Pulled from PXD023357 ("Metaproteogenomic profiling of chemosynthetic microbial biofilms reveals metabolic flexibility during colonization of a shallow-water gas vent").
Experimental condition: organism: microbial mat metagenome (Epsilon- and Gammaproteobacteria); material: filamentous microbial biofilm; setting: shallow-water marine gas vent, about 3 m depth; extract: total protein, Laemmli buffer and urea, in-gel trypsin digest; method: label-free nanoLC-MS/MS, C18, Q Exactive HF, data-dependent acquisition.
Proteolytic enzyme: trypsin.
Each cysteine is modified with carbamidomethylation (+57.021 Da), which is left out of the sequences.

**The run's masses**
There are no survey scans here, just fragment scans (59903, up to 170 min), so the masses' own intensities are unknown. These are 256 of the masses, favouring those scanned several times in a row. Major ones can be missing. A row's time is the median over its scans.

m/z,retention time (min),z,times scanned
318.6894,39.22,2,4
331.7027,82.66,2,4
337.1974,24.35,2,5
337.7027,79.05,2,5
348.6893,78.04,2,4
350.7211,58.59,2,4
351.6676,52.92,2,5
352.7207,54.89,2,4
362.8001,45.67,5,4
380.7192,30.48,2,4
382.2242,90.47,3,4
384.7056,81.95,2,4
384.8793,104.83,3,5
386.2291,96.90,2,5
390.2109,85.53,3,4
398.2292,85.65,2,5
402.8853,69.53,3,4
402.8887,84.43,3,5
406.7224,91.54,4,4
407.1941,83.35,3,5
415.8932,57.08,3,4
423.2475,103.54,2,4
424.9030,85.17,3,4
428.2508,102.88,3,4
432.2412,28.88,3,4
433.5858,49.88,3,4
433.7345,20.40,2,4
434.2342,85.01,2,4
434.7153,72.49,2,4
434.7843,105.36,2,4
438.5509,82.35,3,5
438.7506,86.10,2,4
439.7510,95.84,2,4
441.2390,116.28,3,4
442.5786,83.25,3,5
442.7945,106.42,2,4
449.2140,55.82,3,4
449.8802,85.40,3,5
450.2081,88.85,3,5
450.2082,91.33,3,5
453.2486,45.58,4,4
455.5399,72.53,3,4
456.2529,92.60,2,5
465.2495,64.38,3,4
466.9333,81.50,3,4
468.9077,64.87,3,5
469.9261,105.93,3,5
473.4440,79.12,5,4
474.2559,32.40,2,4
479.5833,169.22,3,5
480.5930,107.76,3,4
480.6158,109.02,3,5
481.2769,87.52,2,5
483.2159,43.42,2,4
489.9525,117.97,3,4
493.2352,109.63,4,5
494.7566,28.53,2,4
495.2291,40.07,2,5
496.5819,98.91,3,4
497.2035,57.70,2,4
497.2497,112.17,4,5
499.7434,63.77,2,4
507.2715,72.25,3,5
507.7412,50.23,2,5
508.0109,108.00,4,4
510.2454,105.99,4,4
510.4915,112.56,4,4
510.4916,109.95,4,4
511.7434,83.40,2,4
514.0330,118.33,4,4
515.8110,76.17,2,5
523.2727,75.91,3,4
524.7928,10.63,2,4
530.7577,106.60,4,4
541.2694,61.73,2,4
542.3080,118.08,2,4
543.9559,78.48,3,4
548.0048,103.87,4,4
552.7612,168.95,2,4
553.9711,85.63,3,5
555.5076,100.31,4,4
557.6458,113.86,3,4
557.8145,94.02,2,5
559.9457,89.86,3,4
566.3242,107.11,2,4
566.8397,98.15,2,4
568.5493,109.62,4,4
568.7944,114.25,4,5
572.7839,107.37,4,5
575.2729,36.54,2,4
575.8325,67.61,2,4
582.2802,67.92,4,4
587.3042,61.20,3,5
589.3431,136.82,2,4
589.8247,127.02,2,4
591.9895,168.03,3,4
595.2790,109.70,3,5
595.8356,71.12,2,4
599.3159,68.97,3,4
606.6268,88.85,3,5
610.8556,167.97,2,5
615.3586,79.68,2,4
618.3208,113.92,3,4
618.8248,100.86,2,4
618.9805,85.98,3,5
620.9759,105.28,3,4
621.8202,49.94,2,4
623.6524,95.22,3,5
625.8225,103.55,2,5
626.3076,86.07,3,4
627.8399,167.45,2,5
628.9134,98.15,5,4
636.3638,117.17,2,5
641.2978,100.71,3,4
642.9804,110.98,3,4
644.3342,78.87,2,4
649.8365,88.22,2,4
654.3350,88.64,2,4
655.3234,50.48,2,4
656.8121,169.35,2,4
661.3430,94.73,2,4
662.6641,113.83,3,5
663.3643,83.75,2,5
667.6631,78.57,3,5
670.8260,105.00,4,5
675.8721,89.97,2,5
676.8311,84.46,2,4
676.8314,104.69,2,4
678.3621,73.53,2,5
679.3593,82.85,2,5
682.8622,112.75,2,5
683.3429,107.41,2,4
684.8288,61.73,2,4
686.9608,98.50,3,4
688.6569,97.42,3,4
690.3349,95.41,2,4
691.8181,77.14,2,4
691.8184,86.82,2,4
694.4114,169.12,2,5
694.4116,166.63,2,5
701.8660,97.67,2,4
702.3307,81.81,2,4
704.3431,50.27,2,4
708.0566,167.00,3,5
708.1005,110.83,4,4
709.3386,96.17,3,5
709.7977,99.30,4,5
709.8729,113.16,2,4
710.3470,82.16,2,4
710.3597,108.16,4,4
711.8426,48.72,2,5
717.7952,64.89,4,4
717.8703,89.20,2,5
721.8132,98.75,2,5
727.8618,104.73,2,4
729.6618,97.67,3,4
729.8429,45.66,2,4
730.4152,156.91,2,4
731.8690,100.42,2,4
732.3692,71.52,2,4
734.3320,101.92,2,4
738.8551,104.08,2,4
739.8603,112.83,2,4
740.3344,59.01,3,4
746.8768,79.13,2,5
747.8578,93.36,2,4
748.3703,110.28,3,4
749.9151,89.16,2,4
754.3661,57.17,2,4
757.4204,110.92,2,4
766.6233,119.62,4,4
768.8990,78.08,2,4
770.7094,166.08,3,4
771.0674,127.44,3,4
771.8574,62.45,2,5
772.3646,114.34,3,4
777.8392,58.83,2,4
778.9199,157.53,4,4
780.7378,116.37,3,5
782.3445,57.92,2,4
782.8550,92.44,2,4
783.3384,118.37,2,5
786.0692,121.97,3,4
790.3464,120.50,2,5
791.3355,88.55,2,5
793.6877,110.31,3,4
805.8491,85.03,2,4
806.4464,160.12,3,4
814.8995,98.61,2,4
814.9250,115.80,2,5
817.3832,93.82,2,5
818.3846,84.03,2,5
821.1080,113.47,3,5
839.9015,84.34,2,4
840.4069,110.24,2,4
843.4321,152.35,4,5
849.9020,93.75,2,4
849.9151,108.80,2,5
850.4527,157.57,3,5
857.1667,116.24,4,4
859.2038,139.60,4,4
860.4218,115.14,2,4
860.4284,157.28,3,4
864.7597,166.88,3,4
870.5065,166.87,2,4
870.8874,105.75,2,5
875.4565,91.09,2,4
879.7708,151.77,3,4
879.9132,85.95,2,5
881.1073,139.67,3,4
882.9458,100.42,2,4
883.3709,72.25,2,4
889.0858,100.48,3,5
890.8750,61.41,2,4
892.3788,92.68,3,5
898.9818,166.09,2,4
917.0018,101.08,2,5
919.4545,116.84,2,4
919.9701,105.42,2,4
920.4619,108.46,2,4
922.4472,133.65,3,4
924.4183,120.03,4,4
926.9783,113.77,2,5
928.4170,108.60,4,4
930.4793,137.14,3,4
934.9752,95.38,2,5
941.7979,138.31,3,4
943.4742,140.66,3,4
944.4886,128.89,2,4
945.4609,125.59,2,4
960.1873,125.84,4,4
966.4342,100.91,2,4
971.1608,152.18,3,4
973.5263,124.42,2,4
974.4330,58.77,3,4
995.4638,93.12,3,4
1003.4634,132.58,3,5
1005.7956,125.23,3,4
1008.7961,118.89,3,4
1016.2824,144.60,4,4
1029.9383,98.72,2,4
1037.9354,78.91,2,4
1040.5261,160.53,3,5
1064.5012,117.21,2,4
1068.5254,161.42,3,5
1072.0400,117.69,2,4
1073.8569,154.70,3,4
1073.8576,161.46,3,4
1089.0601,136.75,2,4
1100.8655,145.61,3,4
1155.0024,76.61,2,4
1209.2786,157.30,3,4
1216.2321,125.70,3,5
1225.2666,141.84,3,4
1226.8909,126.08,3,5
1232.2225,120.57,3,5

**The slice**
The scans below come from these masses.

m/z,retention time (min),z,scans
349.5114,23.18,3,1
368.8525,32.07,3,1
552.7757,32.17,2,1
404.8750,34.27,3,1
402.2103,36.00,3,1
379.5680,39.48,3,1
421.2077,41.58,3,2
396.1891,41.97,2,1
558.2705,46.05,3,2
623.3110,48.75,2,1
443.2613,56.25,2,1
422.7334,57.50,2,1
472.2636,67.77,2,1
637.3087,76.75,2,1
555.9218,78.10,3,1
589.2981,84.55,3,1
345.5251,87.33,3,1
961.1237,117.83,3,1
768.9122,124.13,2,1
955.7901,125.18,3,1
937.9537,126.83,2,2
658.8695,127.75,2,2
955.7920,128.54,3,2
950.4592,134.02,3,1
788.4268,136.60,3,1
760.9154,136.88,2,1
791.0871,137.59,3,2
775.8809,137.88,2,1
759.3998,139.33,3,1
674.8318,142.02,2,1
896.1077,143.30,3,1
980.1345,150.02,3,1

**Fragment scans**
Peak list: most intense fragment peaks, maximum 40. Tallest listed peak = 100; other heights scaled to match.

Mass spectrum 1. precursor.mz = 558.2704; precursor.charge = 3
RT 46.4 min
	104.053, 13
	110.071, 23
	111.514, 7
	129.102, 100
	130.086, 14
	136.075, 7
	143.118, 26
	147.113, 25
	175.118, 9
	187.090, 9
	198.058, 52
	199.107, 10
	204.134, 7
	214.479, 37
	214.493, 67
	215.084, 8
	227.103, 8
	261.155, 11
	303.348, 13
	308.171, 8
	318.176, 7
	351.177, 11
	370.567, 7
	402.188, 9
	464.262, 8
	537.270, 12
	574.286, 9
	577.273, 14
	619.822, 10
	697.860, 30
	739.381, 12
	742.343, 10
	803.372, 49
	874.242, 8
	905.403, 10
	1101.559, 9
Assignments: y1+ at 147.113, y2+ at 261.155, y3+ at 318.176, y5+ at 577.273, y7+ at 803.372, y7++ at 402.188, y10+ at 1101.559, y11++ at 619.822, y13++ at 697.860, y1-H2O+ at 129.102, y1-NH3+ at 130.086, b2-CH4SO+ at 215.084, internal GVHG at 351.177, imm. M at 104.053, imm. H at 110.071
Proposed peptides:
* MM[Oxidation]GVHGVK[Methyl]PEMQGNK: toss-up, 45%
* M[Oxidation]MGVHGVK[Methyl]PEMQGNK: long shot, 35%
Positional isomers that this scan does not fully resolve.

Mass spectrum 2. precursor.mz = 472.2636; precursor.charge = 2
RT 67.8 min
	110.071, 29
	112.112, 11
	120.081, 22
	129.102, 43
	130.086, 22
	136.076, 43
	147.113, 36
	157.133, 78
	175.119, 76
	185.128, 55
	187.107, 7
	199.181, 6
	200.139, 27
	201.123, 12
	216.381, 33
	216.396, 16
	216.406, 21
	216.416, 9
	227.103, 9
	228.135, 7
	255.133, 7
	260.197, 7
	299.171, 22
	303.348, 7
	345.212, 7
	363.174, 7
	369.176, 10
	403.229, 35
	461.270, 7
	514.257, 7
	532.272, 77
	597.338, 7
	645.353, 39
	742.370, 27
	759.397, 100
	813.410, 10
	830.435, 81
Assignments: y1+ at 175.119, y3+ at 403.229, y4+ at 532.272, y5+ at 645.353, y6+ at 759.397, y7+ at 830.435, b2+ at 185.128, b3+ at 299.171, y4-H2O+ at 514.257, y6-NH3+ at 742.370, y7-NH3+ at 813.410, a2+ at 157.133, internal NI-CO at 200.139, internal NI at 228.135
Proposed peptides:
* LANIELDR: very likely, 95%

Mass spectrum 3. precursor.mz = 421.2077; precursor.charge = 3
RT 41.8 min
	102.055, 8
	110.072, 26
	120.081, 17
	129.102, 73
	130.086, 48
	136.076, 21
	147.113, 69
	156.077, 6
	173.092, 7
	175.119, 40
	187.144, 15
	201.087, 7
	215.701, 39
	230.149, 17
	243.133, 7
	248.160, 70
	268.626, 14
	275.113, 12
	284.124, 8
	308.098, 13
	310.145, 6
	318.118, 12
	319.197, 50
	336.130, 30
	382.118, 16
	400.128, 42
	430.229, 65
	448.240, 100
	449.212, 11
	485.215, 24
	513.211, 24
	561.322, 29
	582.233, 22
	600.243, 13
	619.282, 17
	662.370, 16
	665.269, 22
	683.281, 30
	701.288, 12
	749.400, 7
Assignments: nothing assigned
Proposed peptides: no confident match

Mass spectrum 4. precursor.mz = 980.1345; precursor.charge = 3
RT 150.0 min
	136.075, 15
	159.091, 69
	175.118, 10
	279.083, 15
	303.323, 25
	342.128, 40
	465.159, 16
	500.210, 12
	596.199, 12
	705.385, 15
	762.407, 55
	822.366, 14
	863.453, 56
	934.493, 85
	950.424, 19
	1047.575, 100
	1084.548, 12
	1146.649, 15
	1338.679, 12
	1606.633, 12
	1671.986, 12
Assignments: y6+ at 705.385, y7+ at 762.407, y8+ at 863.453, y9+ at 934.493, y10+ at 1047.575, y11+ at 1146.649, b2+ at 279.083, b3+ at 465.159, b4+ at 596.199, b6+ at 822.366, b7+ at 950.424, internal DEP at 342.128, imm. W at 159.091
Proposed peptides:
* M[Oxidation]MWMILQADEPEDWVIATGQTTSVR[Methyl]: toss-up, 40%
* MM[Oxidation]WMILQADEPEDWVIATGQTTSVR[Methyl]: long shot, 30%
Positional isomers that this scan does not fully resolve.

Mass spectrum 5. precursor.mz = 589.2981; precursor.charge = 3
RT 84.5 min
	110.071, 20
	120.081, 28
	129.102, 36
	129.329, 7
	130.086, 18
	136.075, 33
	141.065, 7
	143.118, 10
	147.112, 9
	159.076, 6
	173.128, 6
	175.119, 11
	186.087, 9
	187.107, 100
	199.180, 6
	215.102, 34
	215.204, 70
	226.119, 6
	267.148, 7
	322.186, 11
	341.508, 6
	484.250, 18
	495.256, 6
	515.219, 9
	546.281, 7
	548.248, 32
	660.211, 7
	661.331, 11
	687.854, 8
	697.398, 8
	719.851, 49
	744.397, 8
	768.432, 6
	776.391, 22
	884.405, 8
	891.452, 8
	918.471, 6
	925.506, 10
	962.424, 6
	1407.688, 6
Assignments: y1+ at 175.119, y4+ at 548.248, y5+ at 661.331, y7+ at 918.471, y8++ at 495.256, y12++ at 719.851, y13++ at 776.391, b2+ at 215.102, y4-CH4SO+ at 484.250, y8-CH4SO+ at 925.506, y12-CH4SO++ at 687.854, y13-CH4SO++ at 744.397, a2+ at 187.107, internal GQ at 186.087, imm. Y at 136.075
Proposed peptides:
* DVIGQYTAEKLPEM[Oxidation]R: near certain, 99%

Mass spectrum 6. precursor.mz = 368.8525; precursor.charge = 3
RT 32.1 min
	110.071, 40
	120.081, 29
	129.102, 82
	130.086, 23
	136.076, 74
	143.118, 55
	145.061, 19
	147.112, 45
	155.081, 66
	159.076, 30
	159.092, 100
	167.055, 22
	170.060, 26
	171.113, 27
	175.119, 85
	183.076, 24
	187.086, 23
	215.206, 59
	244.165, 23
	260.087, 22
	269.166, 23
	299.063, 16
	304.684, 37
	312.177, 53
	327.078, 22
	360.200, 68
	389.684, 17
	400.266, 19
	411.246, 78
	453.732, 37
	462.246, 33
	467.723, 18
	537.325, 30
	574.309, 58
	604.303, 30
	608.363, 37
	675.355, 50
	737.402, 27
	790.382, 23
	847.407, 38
Assignments: y1+ at 175.119, y2+ at 312.177, y3+ at 411.246, y4+ at 574.309, y5+ at 675.355, y6+ at 790.382, y7+ at 847.407, y8++ at 467.723, b2+ at 171.113, a2+ at 143.118, internal SGD at 260.087, imm. H at 110.071, imm. Y at 136.076
Proposed peptides:
* VASGDTYVHR: near certain, 99%

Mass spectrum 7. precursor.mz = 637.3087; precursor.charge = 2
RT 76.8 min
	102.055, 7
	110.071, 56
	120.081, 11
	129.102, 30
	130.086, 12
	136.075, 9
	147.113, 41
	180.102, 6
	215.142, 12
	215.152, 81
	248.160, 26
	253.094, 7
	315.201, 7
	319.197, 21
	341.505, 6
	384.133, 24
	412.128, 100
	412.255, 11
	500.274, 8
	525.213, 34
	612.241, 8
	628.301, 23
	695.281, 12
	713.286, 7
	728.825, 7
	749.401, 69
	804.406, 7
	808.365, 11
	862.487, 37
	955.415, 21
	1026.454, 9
Assignments: y1+ at 147.113, y2+ at 248.160, y3+ at 319.197, y7+ at 749.401, b4+ at 525.213, b5+ at 612.241, b6+ at 713.286, b8+ at 955.415, b9+ at 1026.454, y1-H2O+ at 129.102, y1-NH3+ at 130.086, b6-H2O+ at 695.281, b7-H2O+ at 808.365, parent-H2O++ at 628.301, internal DH at 253.094, imm. E at 102.055, imm. H at 110.071
Proposed peptides:
* [Acetyl]-MDHVSTIEATK: near certain, 99%

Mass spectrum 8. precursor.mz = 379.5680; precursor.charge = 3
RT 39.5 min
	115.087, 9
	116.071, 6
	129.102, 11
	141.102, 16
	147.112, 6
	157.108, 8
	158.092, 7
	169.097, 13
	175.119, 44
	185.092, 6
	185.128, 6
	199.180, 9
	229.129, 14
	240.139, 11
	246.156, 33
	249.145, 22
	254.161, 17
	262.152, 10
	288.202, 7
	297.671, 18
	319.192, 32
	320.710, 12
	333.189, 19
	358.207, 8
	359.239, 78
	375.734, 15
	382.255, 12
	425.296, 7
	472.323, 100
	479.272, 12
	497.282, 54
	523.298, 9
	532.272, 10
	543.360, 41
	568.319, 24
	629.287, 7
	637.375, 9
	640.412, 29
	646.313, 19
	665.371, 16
Assignments: y1+ at 175.119, y2+ at 246.156, y3+ at 359.239, y4+ at 472.323, y5+ at 543.360, y6+ at 640.412, y6++ at 320.710, b2+ at 254.161, b3+ at 382.255, b4+ at 497.282, b4++ at 249.145, b5++ at 297.671, b6+ at 665.371, b6++ at 333.189, y1-H2O+ at 157.108, y1-NH3+ at 158.092, y2-NH3+ at 229.129, b4-H2O+ at 479.272, b4-H2O++ at 240.139, a6+ at 637.375, internal PA-CO at 141.102, internal PA at 169.097, internal AL at 185.128
Proposed peptides:
* RPKDPALIAR: near certain, 99%

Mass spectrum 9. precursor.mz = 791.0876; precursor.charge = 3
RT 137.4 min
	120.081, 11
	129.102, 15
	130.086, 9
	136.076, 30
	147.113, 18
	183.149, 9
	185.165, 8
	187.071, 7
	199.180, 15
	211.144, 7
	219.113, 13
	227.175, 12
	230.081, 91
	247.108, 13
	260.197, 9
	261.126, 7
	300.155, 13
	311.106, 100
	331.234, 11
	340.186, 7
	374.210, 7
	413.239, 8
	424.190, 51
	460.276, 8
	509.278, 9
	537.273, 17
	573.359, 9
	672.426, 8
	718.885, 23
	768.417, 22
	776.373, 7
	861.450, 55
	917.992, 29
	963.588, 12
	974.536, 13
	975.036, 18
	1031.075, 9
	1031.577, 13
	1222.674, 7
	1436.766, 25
Assignments: y1+ at 147.113, y2+ at 260.197, y3+ at 331.234, y4+ at 460.276, y5+ at 573.359, y6+ at 672.426, y8+ at 963.588, y13+ at 1436.766, y13++ at 718.885, y14++ at 768.417, y16++ at 861.450, y17++ at 917.992, y18++ at 974.536, y19++ at 1031.075, b2+ at 311.106, b3+ at 424.190, b4+ at 537.273, y1-H2O+ at 129.102, y1-NH3+ at 130.086, b2-CH4SO+ at 247.108, a4+ at 509.278, internal GE at 187.071, internal IL-CO at 199.180, internal IL at 227.175, internal M[Oxidation]I at 261.126, internal LGE at 300.155, internal M[Oxidation]IL at 374.210, internal LLGE at 413.239, imm. Y at 136.076, y18++ isotope at 975.036, y19++ isotope at 1031.577
Proposed peptides:
* YM[Oxidation]ILLGEVGGTEEYKVIEAIK: near certain, 99%

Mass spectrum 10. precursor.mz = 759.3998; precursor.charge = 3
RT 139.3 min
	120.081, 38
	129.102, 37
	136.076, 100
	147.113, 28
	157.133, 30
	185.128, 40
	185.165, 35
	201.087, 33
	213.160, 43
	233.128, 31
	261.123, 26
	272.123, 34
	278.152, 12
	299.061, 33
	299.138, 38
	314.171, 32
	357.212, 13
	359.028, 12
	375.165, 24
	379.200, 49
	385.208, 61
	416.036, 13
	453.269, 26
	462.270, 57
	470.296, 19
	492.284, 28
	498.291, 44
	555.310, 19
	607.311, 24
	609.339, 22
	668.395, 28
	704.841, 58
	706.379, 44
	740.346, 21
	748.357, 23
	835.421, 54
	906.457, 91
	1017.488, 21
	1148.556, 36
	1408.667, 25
Assignments: y1+ at 147.113, y2+ at 278.152, y3+ at 379.200, y4+ at 492.284, y5+ at 607.311, y6+ at 706.379, y7+ at 835.421, y8+ at 906.457, y10+ at 1148.556, y12+ at 1408.667, y12++ at 704.841, y13++ at 748.357, b3+ at 314.171, b4+ at 385.208, b5+ at 498.291, b7+ at 668.395, y1-H2O+ at 129.102, y2-NH3+ at 261.123, y9-NH3+ at 1017.488, a4+ at 357.212, a5+ at 470.296, internal AL-CO at 157.133, internal AL at 185.128, internal AE at 201.087, internal PYN at 375.165, imm. Y at 136.076
Proposed peptides:
* VAE[Methyl]ALLGLSPYNQAEVDITMK: toss-up, 40%

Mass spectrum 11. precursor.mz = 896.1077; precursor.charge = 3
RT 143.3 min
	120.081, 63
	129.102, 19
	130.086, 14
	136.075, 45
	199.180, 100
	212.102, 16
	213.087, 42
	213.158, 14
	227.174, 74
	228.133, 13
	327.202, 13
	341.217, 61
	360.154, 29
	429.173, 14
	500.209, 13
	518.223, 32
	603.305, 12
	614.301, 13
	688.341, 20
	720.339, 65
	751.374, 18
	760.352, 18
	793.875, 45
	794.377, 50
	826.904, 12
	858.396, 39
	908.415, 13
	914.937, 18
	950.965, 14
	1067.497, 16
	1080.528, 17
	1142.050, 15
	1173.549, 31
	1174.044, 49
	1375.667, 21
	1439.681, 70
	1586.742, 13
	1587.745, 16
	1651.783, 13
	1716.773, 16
Assignments: y9+ at 1080.528, y10++ at 614.301, y12+ at 1439.681, y12++ at 720.339, y13+ at 1586.742, y13++ at 793.875, y14++ at 858.396, y15++ at 914.937, y18++ at 1067.497, y20++ at 1173.549, b2+ at 227.174, b3+ at 341.217, a2+ at 199.180, internal NP at 212.102, internal PD at 213.087, internal LN at 228.133, internal PDF at 360.154, internal PDFSA at 518.223, imm. F at 120.081, y13++ isotope at 794.377, y20++ isotope at 1174.044, y13+ isotope at 1587.745
Proposed peptides:
* LLNPDFSAIEFPDFSE[Methyl]E[Methyl]KTMATR: long shot, 15%
* LLNPDFSAIEFPDFSE[Methyl]EK[Methyl]TMATR: long shot, 10%
* LLNPDFSAIEFPDFSEE[Methyl]K[Methyl]TMATR: long shot, 10%
Positional isomers that this scan does not fully resolve.

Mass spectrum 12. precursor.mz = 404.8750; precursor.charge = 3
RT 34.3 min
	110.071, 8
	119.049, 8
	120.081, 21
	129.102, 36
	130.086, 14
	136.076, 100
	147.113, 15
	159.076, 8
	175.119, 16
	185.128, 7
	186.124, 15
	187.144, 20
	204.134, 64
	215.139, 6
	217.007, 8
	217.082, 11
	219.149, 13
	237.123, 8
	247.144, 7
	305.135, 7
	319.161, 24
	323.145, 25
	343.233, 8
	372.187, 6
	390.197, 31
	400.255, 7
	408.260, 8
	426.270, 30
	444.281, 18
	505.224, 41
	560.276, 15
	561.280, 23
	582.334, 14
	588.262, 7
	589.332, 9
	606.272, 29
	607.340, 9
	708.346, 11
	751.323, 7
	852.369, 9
Assignments: y1+ at 147.113, y2+ at 204.134, y4+ at 390.197, y5+ at 505.224, y6+ at 606.272, b3+ at 343.233, b4+ at 444.281, b5+ at 607.340, y1-H2O+ at 129.102, y1-NH3+ at 130.086, y2-H2O+ at 186.124, y4-H2O+ at 372.187, y6-H2O+ at 588.262, y7-H2O+ at 751.323, y8-H2O+ at 852.369, b4-H2O+ at 426.270, b5-H2O+ at 589.332, internal TI-CO at 187.144, internal TI at 215.139, internal TD at 217.082, imm. Y at 136.076
Proposed peptides:
* KTITYTDGEGK: near certain, 99%

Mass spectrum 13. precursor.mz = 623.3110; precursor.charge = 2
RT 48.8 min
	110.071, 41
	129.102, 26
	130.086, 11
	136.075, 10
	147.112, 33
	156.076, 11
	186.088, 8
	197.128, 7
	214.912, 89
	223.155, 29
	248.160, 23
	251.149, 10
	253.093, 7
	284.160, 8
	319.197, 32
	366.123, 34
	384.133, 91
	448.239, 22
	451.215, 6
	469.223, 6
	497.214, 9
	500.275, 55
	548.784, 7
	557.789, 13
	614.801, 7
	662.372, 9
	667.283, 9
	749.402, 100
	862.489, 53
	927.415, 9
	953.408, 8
Assignments: nothing assigned
Proposed peptides: no peptide assigned

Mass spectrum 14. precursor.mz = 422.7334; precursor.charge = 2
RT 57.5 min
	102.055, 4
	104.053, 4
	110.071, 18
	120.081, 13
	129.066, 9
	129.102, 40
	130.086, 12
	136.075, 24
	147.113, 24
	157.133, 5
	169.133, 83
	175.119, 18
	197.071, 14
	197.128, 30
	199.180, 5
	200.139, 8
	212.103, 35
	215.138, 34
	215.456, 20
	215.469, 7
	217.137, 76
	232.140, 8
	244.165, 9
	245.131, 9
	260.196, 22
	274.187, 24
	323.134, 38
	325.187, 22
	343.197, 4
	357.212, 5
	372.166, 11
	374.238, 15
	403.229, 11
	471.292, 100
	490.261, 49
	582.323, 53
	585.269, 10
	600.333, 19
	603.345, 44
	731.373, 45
Assignments: y1+ at 147.113, y2+ at 260.196, y3+ at 374.238, y4+ at 471.292, y5+ at 600.333, y6+ at 731.373, b2+ at 245.131, b5+ at 585.269, y1-H2O+ at 129.102, y1-NH3+ at 130.086, y3-NH3+ at 357.212, y5-H2O+ at 582.323, a2+ at 217.137, internal PN at 212.103, internal PNL at 325.187, imm. E at 102.055, imm. M at 104.053
Proposed peptides:
* IMEPNLK: very likely, 95%

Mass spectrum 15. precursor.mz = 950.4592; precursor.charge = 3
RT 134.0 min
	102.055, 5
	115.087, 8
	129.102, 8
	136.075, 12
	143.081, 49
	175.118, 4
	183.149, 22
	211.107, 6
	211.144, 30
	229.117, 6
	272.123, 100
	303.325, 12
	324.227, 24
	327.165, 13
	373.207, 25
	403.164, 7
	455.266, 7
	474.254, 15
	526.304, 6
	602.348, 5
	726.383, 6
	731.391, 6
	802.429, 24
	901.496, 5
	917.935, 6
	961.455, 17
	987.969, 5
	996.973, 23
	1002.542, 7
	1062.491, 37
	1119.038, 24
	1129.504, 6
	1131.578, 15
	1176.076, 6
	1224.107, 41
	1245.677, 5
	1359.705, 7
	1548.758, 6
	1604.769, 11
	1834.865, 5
Assignments: y3+ at 373.207, y4+ at 474.254, y5+ at 602.348, y6+ at 731.391, y7+ at 802.429, y8+ at 901.496, y9+ at 1002.542, y10+ at 1131.578, y12+ at 1359.705, y15+ at 1604.769, y17+ at 1834.865, y17++ at 917.935, y18++ at 961.455, y19++ at 996.973, y20++ at 1062.491, y21++ at 1119.038, y23++ at 1224.107, b2+ at 143.081, b3+ at 272.123, b4+ at 403.164, b7+ at 726.383, y1-H2O+ at 129.102, y4-NH3++ at 229.117, y19-H2O++ at 987.969, a2+ at 115.087, internal PI-CO at 183.149, internal PI at 211.144, internal PII at 324.227, internal MPII at 455.266, internal PIIMA at 526.304, imm. E at 102.055
Proposed peptides:
* AAEMPIIMASTEGGMDIETVAEKTPEK: near certain, 99%

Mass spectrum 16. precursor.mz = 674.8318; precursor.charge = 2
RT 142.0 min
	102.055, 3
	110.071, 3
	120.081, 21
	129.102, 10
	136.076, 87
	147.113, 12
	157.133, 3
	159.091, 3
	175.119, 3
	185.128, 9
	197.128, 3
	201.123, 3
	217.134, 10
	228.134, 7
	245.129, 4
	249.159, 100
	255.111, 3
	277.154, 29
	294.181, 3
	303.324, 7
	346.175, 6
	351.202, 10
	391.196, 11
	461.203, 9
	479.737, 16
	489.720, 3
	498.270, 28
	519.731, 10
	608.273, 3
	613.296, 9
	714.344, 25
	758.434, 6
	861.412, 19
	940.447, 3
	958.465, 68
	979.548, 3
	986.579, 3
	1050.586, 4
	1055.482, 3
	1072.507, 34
Assignments: y1+ at 147.113, y2+ at 294.181, y3+ at 351.202, y4+ at 498.270, y5+ at 613.296, y6+ at 714.344, y7+ at 861.412, y8+ at 958.465, y8++ at 479.737, y9+ at 1072.507, b2+ at 277.154, b3+ at 391.196, b9+ at 1055.482, y1-H2O+ at 129.102, y8-H2O+ at 940.447, a2+ at 249.159, internal PF-CO at 217.134, internal IN at 228.134, internal PF at 245.129, internal PFT at 346.175, internal PFTD at 461.203, internal PFTDF at 608.273, imm. F at 120.081, imm. Y at 136.076
Proposed peptides:
* YINPFTDFGFK: near certain, 99%

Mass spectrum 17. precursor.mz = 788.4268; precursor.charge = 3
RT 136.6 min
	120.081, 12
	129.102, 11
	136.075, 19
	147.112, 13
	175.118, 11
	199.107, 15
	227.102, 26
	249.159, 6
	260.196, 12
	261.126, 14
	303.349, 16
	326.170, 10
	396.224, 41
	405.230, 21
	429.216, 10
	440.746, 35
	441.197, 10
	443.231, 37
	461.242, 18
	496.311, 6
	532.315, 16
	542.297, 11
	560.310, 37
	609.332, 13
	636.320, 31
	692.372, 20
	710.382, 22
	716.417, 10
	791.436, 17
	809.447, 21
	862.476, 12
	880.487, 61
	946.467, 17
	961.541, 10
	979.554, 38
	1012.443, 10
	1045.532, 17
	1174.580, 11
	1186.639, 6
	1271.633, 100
Assignments: y1+ at 147.112, y2+ at 260.196, y6+ at 716.417, y8+ at 946.467, y9+ at 1045.532, y10+ at 1174.580, y11+ at 1271.633, y11++ at 636.320, b6+ at 609.332, b7+ at 710.382, b8+ at 809.447, b8++ at 405.230, b9+ at 880.487, b9++ at 440.746, b10+ at 979.554, y1-H2O+ at 129.102, b7-H2O+ at 692.372, b8-H2O+ at 791.436, b8-H2O++ at 396.224, b9-H2O+ at 862.476, b10-H2O+ at 961.541, internal PE-CO at 199.107, internal PE at 227.102, internal PEV at 326.170, internal PEVD at 441.197
Proposed peptides:
* VHTSAITVAVIPEVDDVEVELK: near certain, 99%

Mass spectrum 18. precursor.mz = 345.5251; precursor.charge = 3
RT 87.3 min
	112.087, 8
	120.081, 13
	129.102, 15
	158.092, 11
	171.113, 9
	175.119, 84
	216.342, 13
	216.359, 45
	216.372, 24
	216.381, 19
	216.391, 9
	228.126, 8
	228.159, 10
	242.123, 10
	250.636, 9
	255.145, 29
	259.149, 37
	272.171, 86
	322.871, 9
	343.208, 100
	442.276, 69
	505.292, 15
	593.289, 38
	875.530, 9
Assignments: y1+ at 175.119, y2+ at 272.171, y3+ at 343.208, y4+ at 442.276, b4+ at 593.289, y1-NH3+ at 158.092, y2-NH3+ at 255.145, internal VA at 171.113, imm. R-NH3 at 112.087, imm. F at 120.081
Proposed peptides:
* KFWMVAPR: near certain, 99%

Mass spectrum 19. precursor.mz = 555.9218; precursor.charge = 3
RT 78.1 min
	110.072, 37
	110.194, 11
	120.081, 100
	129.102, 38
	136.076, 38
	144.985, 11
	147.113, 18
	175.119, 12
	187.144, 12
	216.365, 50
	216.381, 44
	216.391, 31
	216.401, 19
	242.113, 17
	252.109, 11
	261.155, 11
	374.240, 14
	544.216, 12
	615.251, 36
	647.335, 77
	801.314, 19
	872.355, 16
Assignments: y1+ at 147.113, y3+ at 261.155, y4+ at 374.240, b2+ at 252.109, b4+ at 544.216, b5+ at 615.251, b7+ at 801.314, y1-H2O+ at 129.102, imm. H at 110.072, imm. F at 120.081, imm. Y at 136.076
Proposed peptides:
* HNEYAADEFGSALGGK: very likely, 90%

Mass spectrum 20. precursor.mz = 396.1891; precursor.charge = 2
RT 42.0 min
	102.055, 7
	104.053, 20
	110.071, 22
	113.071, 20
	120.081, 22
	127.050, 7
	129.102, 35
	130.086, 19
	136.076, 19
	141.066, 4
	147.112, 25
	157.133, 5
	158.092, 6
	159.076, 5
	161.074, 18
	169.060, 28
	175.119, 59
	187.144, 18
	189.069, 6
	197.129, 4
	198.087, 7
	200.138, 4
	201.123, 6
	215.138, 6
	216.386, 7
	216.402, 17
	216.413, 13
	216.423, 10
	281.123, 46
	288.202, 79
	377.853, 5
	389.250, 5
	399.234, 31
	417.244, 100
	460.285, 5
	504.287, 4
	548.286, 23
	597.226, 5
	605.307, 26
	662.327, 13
Assignments: y1+ at 175.119, y2+ at 288.202, y3+ at 417.244, y4+ at 548.286, y5+ at 605.307, y6+ at 662.327, y1-NH3+ at 158.092, y3-H2O+ at 399.234, b2-H2O+ at 169.060, a1+ at 102.055, a2+ at 159.076, internal GM-CO at 161.074, internal GM at 189.069, imm. M at 104.053
Proposed peptides:
* EGGMELR: near certain, 98%

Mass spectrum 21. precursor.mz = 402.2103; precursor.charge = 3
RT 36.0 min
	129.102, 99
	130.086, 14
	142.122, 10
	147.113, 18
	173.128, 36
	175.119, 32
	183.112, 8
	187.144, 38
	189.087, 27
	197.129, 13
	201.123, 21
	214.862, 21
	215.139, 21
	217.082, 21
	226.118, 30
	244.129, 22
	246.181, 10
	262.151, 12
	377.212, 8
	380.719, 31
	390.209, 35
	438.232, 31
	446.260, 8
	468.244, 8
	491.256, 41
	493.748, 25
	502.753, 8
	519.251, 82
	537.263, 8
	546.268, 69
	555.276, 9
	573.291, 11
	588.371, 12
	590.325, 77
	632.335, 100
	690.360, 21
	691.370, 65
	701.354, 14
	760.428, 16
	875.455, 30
Assignments: y1+ at 175.119, y2+ at 262.151, y3+ at 390.209, y4+ at 519.251, y5+ at 632.335, y6+ at 760.428, y6++ at 380.719, y7+ at 875.455, y7++ at 438.232, y8++ at 502.753, y9++ at 546.268, b2+ at 201.123, b5+ at 573.291, y8-H2O++ at 493.748, y9-H2O++ at 537.263, b2-H2O+ at 183.112, b5-H2O+ at 555.276, a2+ at 173.128, internal SE-CO at 189.087, internal SE at 217.082, internal DK at 244.129
Proposed peptides:
* LSEDKLEQSR: near certain, 99%

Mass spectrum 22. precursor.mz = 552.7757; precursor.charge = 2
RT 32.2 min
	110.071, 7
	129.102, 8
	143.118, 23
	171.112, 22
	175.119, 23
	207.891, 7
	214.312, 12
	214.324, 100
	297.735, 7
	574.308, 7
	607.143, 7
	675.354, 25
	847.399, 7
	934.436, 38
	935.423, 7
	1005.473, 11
Same neutral mass as scan 6, in a different charge state and at about the same time. The peaks in common include that scan's b2+, y1+, y4+, y5+ and y7+.
Assignments: y1+ at 175.119, y4+ at 574.308, y5+ at 675.354, y7+ at 847.399, y8+ at 934.436, y9+ at 1005.473, b2+ at 171.112, a2+ at 143.118, imm. H at 110.071
Proposed peptides:
* VASGDTYVHR: near certain, 99%

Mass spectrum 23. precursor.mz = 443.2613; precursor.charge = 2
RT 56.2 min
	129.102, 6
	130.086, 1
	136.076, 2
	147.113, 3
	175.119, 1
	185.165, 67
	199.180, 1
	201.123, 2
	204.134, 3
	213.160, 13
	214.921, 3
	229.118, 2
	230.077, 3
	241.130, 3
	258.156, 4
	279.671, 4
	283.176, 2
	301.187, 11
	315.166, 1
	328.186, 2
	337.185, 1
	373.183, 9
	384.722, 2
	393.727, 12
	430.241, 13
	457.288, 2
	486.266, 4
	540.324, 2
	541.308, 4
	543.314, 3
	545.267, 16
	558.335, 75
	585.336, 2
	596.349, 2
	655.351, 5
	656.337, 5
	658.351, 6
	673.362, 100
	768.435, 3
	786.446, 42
Assignments: y1+ at 147.113, y2+ at 204.134, y3+ at 301.187, y4+ at 457.288, y5+ at 558.335, y5++ at 279.671, y6+ at 673.362, y6++ at 337.185, y7+ at 786.446, y7++ at 393.727, b2+ at 213.160, b3+ at 328.186, b5+ at 585.336, y1-H2O+ at 129.102, y1-NH3+ at 130.086, y3-H2O+ at 283.176, y5-H2O+ at 540.324, y5-NH3+ at 541.308, y6-H2O+ at 655.351, y6-NH3+ at 656.337, y7-H2O+ at 768.435, y7-H2O++ at 384.722, a2+ at 185.165, internal LD-CO at 201.123, internal LD at 229.118, internal TR at 258.156, internal DTR at 373.183, internal LDTR at 486.266
Proposed peptides:
* VLDTRPGK: near certain, 99%

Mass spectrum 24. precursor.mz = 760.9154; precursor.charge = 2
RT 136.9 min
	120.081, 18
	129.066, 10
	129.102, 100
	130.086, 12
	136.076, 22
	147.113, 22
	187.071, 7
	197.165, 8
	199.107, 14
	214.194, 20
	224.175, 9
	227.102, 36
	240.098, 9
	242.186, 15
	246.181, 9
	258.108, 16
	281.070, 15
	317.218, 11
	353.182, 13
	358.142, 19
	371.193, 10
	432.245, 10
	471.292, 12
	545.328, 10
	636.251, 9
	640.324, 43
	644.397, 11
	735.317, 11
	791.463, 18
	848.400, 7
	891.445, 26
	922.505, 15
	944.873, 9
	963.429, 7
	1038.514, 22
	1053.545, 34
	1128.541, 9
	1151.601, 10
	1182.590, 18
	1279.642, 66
Assignments: y1+ at 147.113, y2+ at 246.181, y3+ at 317.218, y4+ at 432.245, y5+ at 545.328, y6+ at 644.397, y7+ at 791.463, y8+ at 922.505, y9+ at 1053.545, y10+ at 1182.590, y11+ at 1279.642, y11++ at 640.324, b2+ at 242.186, y1-H2O+ at 129.102, y1-NH3+ at 130.086, b2-H2O+ at 224.175, a2+ at 214.194, internal DA at 187.071, internal PE-CO at 199.107, internal PE at 227.102, internal PEM at 358.142, internal PEMMF at 636.251, internal PEMMFV at 735.317, imm. F at 120.081
Proposed peptides:
* KLPEMMFVIDAVK: near certain, 99%

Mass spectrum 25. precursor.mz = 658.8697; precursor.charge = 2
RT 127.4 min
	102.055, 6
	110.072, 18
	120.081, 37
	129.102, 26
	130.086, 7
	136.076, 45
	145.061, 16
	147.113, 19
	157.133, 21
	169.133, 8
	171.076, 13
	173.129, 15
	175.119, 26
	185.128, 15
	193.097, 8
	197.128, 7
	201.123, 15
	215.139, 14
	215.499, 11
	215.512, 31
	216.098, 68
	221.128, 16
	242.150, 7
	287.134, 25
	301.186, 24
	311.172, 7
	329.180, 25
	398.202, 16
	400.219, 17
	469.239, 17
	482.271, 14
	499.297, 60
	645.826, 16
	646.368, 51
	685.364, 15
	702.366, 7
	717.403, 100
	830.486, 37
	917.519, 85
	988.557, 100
Assignments: y1+ at 175.119, y4+ at 499.297, y5+ at 646.368, y6+ at 717.403, y7+ at 830.486, y8+ at 917.519, y9+ at 988.557, b2+ at 145.061, b3+ at 216.098, b4+ at 329.180, b5+ at 400.219, y4-NH3+ at 482.271, b4-H2O+ at 311.172, b6-H2O+ at 469.239, a4+ at 301.186, internal AI-CO at 157.133, internal SI-CO at 173.129, internal AI at 185.128, internal SI at 201.123, internal GAI at 242.150, imm. F at 120.081
Proposed peptides:
* SGAIASIAFPLNR: near certain, 99%

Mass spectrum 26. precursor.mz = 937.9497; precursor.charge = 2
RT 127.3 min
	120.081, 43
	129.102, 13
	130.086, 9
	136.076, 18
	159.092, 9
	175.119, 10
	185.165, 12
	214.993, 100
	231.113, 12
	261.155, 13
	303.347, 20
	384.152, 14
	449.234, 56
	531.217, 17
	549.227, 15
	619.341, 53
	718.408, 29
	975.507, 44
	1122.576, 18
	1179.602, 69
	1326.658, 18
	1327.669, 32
Assignments: y2+ at 261.155, y4+ at 449.234, y6+ at 619.341, y7+ at 718.408, y10+ at 975.507, y11+ at 1122.576, y12+ at 1179.602, y13+ at 1326.658, b6+ at 549.227, y1-H2O+ at 129.102, y1-NH3+ at 130.086, b2-H2O+ at 231.113, b6-H2O+ at 531.217, imm. F at 120.081
Proposed peptides:
* FTDGGAFGFGAEVGISTNK: very likely, 90%

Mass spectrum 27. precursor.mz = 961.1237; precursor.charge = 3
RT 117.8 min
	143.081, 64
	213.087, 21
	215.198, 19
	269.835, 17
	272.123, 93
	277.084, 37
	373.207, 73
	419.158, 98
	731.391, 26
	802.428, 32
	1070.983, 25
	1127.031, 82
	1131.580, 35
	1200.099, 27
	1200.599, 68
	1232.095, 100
Assignments: y3+ at 373.207, y6+ at 731.391, y7+ at 802.428, y10+ at 1131.580, y21++ at 1127.031, y23++ at 1232.095, b2+ at 143.081, b3+ at 272.123, b4+ at 419.158, y23-CH4SO++ at 1200.099, internal EM[Oxidation] at 277.084, y23-CH4SO++ isotope at 1200.599
Proposed peptides:
* AAEM[Oxidation]PIIM[Oxidation]ASTEGGMDIETVAEKTPEK: toss-up, 45%
* AAEM[Oxidation]PIIMASTEGGM[Oxidation]DIETVAEKTPEK: toss-up, 40%
Positional isomers that this scan does not fully resolve.

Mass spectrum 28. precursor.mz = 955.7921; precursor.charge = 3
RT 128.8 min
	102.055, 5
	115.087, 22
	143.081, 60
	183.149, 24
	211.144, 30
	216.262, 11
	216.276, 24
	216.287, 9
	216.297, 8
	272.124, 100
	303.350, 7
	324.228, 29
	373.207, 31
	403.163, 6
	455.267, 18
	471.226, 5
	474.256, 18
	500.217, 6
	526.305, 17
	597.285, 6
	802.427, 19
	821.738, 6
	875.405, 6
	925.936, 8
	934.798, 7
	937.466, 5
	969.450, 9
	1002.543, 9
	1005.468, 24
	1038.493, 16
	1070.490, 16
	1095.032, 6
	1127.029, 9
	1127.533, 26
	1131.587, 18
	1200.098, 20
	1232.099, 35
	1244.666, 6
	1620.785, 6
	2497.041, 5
Relative to scan 15, this peptide measures about 16.00 Da heavier. Shared peaks include scan 15's b2+, b3+, b4+, y3+, y4+, y7+, y9+ and y10+. Moved by the same mass, divided by the ion's charge: scan 15's y15+ to 1620.785, y17++ to 925.936, y18++ to 969.450, y20++ to 1070.490, y21++ to 1127.029.
Assignments: y3+ at 373.207, y4+ at 474.256, y7+ at 802.427, y9+ at 1002.543, y10+ at 1131.587, y11+ at 1244.666, y15+ at 1620.785, y16++ at 875.405, y17++ at 925.936, y18++ at 969.450, y20++ at 1070.490, y21++ at 1127.029, y23++ at 1232.099, b2+ at 143.081, b3+ at 272.124, b4+ at 403.163, b5+ at 500.217, y20-CH4SO++ at 1038.493, y21-CH4SO++ at 1095.032, y23-CH4SO++ at 1200.098, a2+ at 115.087, internal PI-CO at 183.149, internal PI at 211.144, internal PII at 324.228, internal MPII at 455.267, internal EMPI at 471.226, internal PIIMA at 526.305, imm. E at 102.055
Proposed peptides:
* AAEMPIIMASTEGGM[Oxidation]DIETVAEKTPEK: near certain, 99%

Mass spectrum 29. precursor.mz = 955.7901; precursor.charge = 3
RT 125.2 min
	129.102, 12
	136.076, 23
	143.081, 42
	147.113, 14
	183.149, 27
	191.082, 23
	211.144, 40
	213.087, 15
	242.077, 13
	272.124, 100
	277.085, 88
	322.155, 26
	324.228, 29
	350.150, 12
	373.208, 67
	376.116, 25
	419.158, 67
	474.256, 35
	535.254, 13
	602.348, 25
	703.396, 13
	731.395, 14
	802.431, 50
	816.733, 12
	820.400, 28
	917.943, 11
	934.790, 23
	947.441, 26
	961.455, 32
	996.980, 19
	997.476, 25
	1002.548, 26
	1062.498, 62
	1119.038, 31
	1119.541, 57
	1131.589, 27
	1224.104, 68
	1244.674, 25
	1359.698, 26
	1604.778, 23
The same precursor as scan 28, but 4 min earlier. A modification may sit on another residue here, which would move the fragments between the two sites. Recurring here: scan 28's b2+, b3+, y3+, y4+, y7+, y9+, y10+ and y11+.
Assignments: y1+ at 147.113, y3+ at 373.208, y4+ at 474.256, y5+ at 602.348, y6+ at 731.395, y7+ at 802.431, y9+ at 1002.548, y10+ at 1131.589, y11+ at 1244.674, y12+ at 1359.698, y15+ at 1604.778, y17++ at 917.943, y18++ at 961.455, y19++ at 996.980, y20++ at 1062.498, y21++ at 1119.038, y23++ at 1224.104, b2+ at 143.081, b3+ at 272.124, b4+ at 419.158, y1-H2O+ at 129.102, internal PI-CO at 183.149, internal PI at 211.144, internal EM[Oxidation] at 277.085, internal PII at 324.228, y19++ isotope at 997.476, y21++ isotope at 1119.541
Proposed peptides:
* AAEM[Oxidation]PIIMASTEGGMDIETVAEKTPEK: near certain, 99%

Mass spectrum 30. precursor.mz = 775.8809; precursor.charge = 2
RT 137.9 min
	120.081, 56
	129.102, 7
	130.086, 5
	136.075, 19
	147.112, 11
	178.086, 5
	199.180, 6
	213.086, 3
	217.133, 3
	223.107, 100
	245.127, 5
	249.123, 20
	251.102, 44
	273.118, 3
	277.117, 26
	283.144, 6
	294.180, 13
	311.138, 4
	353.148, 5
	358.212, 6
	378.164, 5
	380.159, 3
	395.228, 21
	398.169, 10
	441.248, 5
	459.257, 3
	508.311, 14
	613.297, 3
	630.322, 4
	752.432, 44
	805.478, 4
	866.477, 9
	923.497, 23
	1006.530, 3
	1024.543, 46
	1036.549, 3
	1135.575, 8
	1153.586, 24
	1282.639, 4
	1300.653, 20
Assignments: y1+ at 147.112, y2+ at 294.180, y3+ at 395.228, y4+ at 508.311, y6+ at 752.432, y7+ at 866.477, y8+ at 923.497, y9+ at 1024.543, y10+ at 1153.586, y11+ at 1300.653, b2+ at 251.102, b3+ at 398.169, y1-H2O+ at 129.102, y1-NH3+ at 130.086, y9-H2O+ at 1006.530, y10-H2O+ at 1135.575, y11-H2O+ at 1282.639, b3-H2O+ at 380.159, a2+ at 223.107, internal PF-CO at 217.133, internal PF at 245.127, internal TF at 249.123, internal TGN at 273.118, internal FE at 277.117, internal YF-CO at 283.144, internal YF at 311.138, internal PFL at 358.212, internal FET at 378.164, internal PFLT at 459.257, imm. F at 120.081, imm. Y at 136.075
Proposed peptides:
* SYFETGNPFLTFK: near certain, 99%

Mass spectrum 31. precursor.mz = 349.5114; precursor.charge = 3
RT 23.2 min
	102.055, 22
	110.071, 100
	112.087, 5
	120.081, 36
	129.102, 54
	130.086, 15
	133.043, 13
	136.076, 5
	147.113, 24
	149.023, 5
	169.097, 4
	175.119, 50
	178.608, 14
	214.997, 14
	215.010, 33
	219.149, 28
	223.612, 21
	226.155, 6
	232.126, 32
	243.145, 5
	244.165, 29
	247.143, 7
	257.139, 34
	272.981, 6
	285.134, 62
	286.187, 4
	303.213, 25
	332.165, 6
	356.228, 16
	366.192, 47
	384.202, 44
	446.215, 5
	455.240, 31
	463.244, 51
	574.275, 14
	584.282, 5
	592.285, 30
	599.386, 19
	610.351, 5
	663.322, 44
Assignments: y1+ at 175.119, y2+ at 303.213, y3+ at 463.244, y3++ at 232.126, y4+ at 592.285, y5+ at 663.322, y5++ at 332.165, b2+ at 285.134, b3+ at 384.202, b4+ at 455.240, b5+ at 584.282, y2-NH3+ at 286.187, y3-NH3+ at 446.215, y3-NH3++ at 223.612, y4-H2O+ at 574.275, b3-H2O+ at 366.192, a2+ at 257.139, internal FV-CO at 219.149, internal FV at 247.143, imm. E at 102.055, imm. H at 110.071, imm. R-NH3 at 112.087, imm. F at 120.081, imm. C(cam) at 133.043
Proposed peptides:
* HFVAECKR: near certain, 99%

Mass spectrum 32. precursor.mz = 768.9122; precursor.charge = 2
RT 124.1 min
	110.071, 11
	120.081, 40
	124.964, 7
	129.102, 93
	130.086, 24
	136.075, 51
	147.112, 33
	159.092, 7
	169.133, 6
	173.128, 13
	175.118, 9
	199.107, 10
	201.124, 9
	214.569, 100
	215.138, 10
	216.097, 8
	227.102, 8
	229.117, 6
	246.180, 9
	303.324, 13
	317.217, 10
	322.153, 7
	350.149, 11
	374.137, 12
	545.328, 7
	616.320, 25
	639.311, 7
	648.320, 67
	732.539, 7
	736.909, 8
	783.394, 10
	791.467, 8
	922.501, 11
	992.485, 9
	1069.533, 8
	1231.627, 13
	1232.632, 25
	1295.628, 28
Against scan 24, this peptide measures about 15.99 Da heavier. Recurring here: scan 24's y1+, y2+, y3+, y5+, y7+ and y8+. Shifted by that mass, divided by the ion's charge: scan 24's y9+ to 1069.533, y11+ to 1295.628, y11++ to 648.320.
Assignments: y1+ at 147.112, y2+ at 246.180, y3+ at 317.217, y5+ at 545.328, y7+ at 791.467, y8+ at 922.501, y9+ at 1069.533, y11+ at 1295.628, y11++ at 648.320, b8+ at 992.485, y1-H2O+ at 129.102, y1-NH3+ at 130.086, y11-CH4SO+ at 1231.627, y11-CH4SO++ at 616.320, y11-H2O++ at 639.311, parent-CH4SO++ at 736.909, internal PEM[Oxidation] at 374.137, imm. F at 120.081
Proposed peptides:
* KLPEM[Oxidation]MFVIDAVK: very likely, 90%
* KLPEMM[Oxidation]FVIDAVK: long shot, 10%
Positional isomers that this scan does not fully resolve.

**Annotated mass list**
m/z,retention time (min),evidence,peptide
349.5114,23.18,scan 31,HFVAECKR
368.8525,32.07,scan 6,VASGDTYVHR
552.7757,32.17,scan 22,VASGDTYVHR
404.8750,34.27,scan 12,KTITYTDGEGK
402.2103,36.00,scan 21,LSEDKLEQSR
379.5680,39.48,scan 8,RPKDPALIAR
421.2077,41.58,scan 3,unlabelled
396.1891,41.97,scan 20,EGGMELR
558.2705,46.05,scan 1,MM[Oxidation]GVHGVK[Methyl]PEMQGNK (only a guess)
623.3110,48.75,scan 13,unlabelled
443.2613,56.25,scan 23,VLDTRPGK
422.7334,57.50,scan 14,IMEPNLK
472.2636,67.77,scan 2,LANIELDR
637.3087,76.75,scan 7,[Acetyl]-MDHVSTIEATK
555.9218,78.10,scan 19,HNEYAADEFGSALGGK
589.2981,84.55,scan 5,DVIGQYTAEKLPEM[Oxidation]R
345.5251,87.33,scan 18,KFWMVAPR
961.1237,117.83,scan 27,AAEM[Oxidation]PIIM[Oxidation]ASTEGGMDIETVAEKTPEK (site uncertain)
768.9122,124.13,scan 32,KLPEM[Oxidation]MFVIDAVK (site uncertain)
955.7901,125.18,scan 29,AAEM[Oxidation]PIIMASTEGGMDIETVAEKTPEK
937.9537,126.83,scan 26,FTDGGAFGFGAEVGISTNK
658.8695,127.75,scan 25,SGAIASIAFPLNR
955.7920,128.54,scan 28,AAEMPIIMASTEGGM[Oxidation]DIETVAEKTPEK
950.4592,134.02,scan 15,AAEMPIIMASTEGGMDIETVAEKTPEK
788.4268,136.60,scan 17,VHTSAITVAVIPEVDDVEVELK
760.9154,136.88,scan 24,KLPEMMFVIDAVK
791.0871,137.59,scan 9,YM[Oxidation]ILLGEVGGTEEYKVIEAIK
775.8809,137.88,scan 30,SYFETGNPFLTFK
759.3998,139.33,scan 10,VAE[Methyl]ALLGLSPYNQAEVDITMK (only a guess)
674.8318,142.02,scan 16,YINPFTDFGFK
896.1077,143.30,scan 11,LLNPDFSAIEFPDFSE[Methyl]E[Methyl]KTMATR (only a guess)
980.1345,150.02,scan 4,M[Oxidation]MWMILQADEPEDWVIATGQTTSVR[Methyl] (only a guess)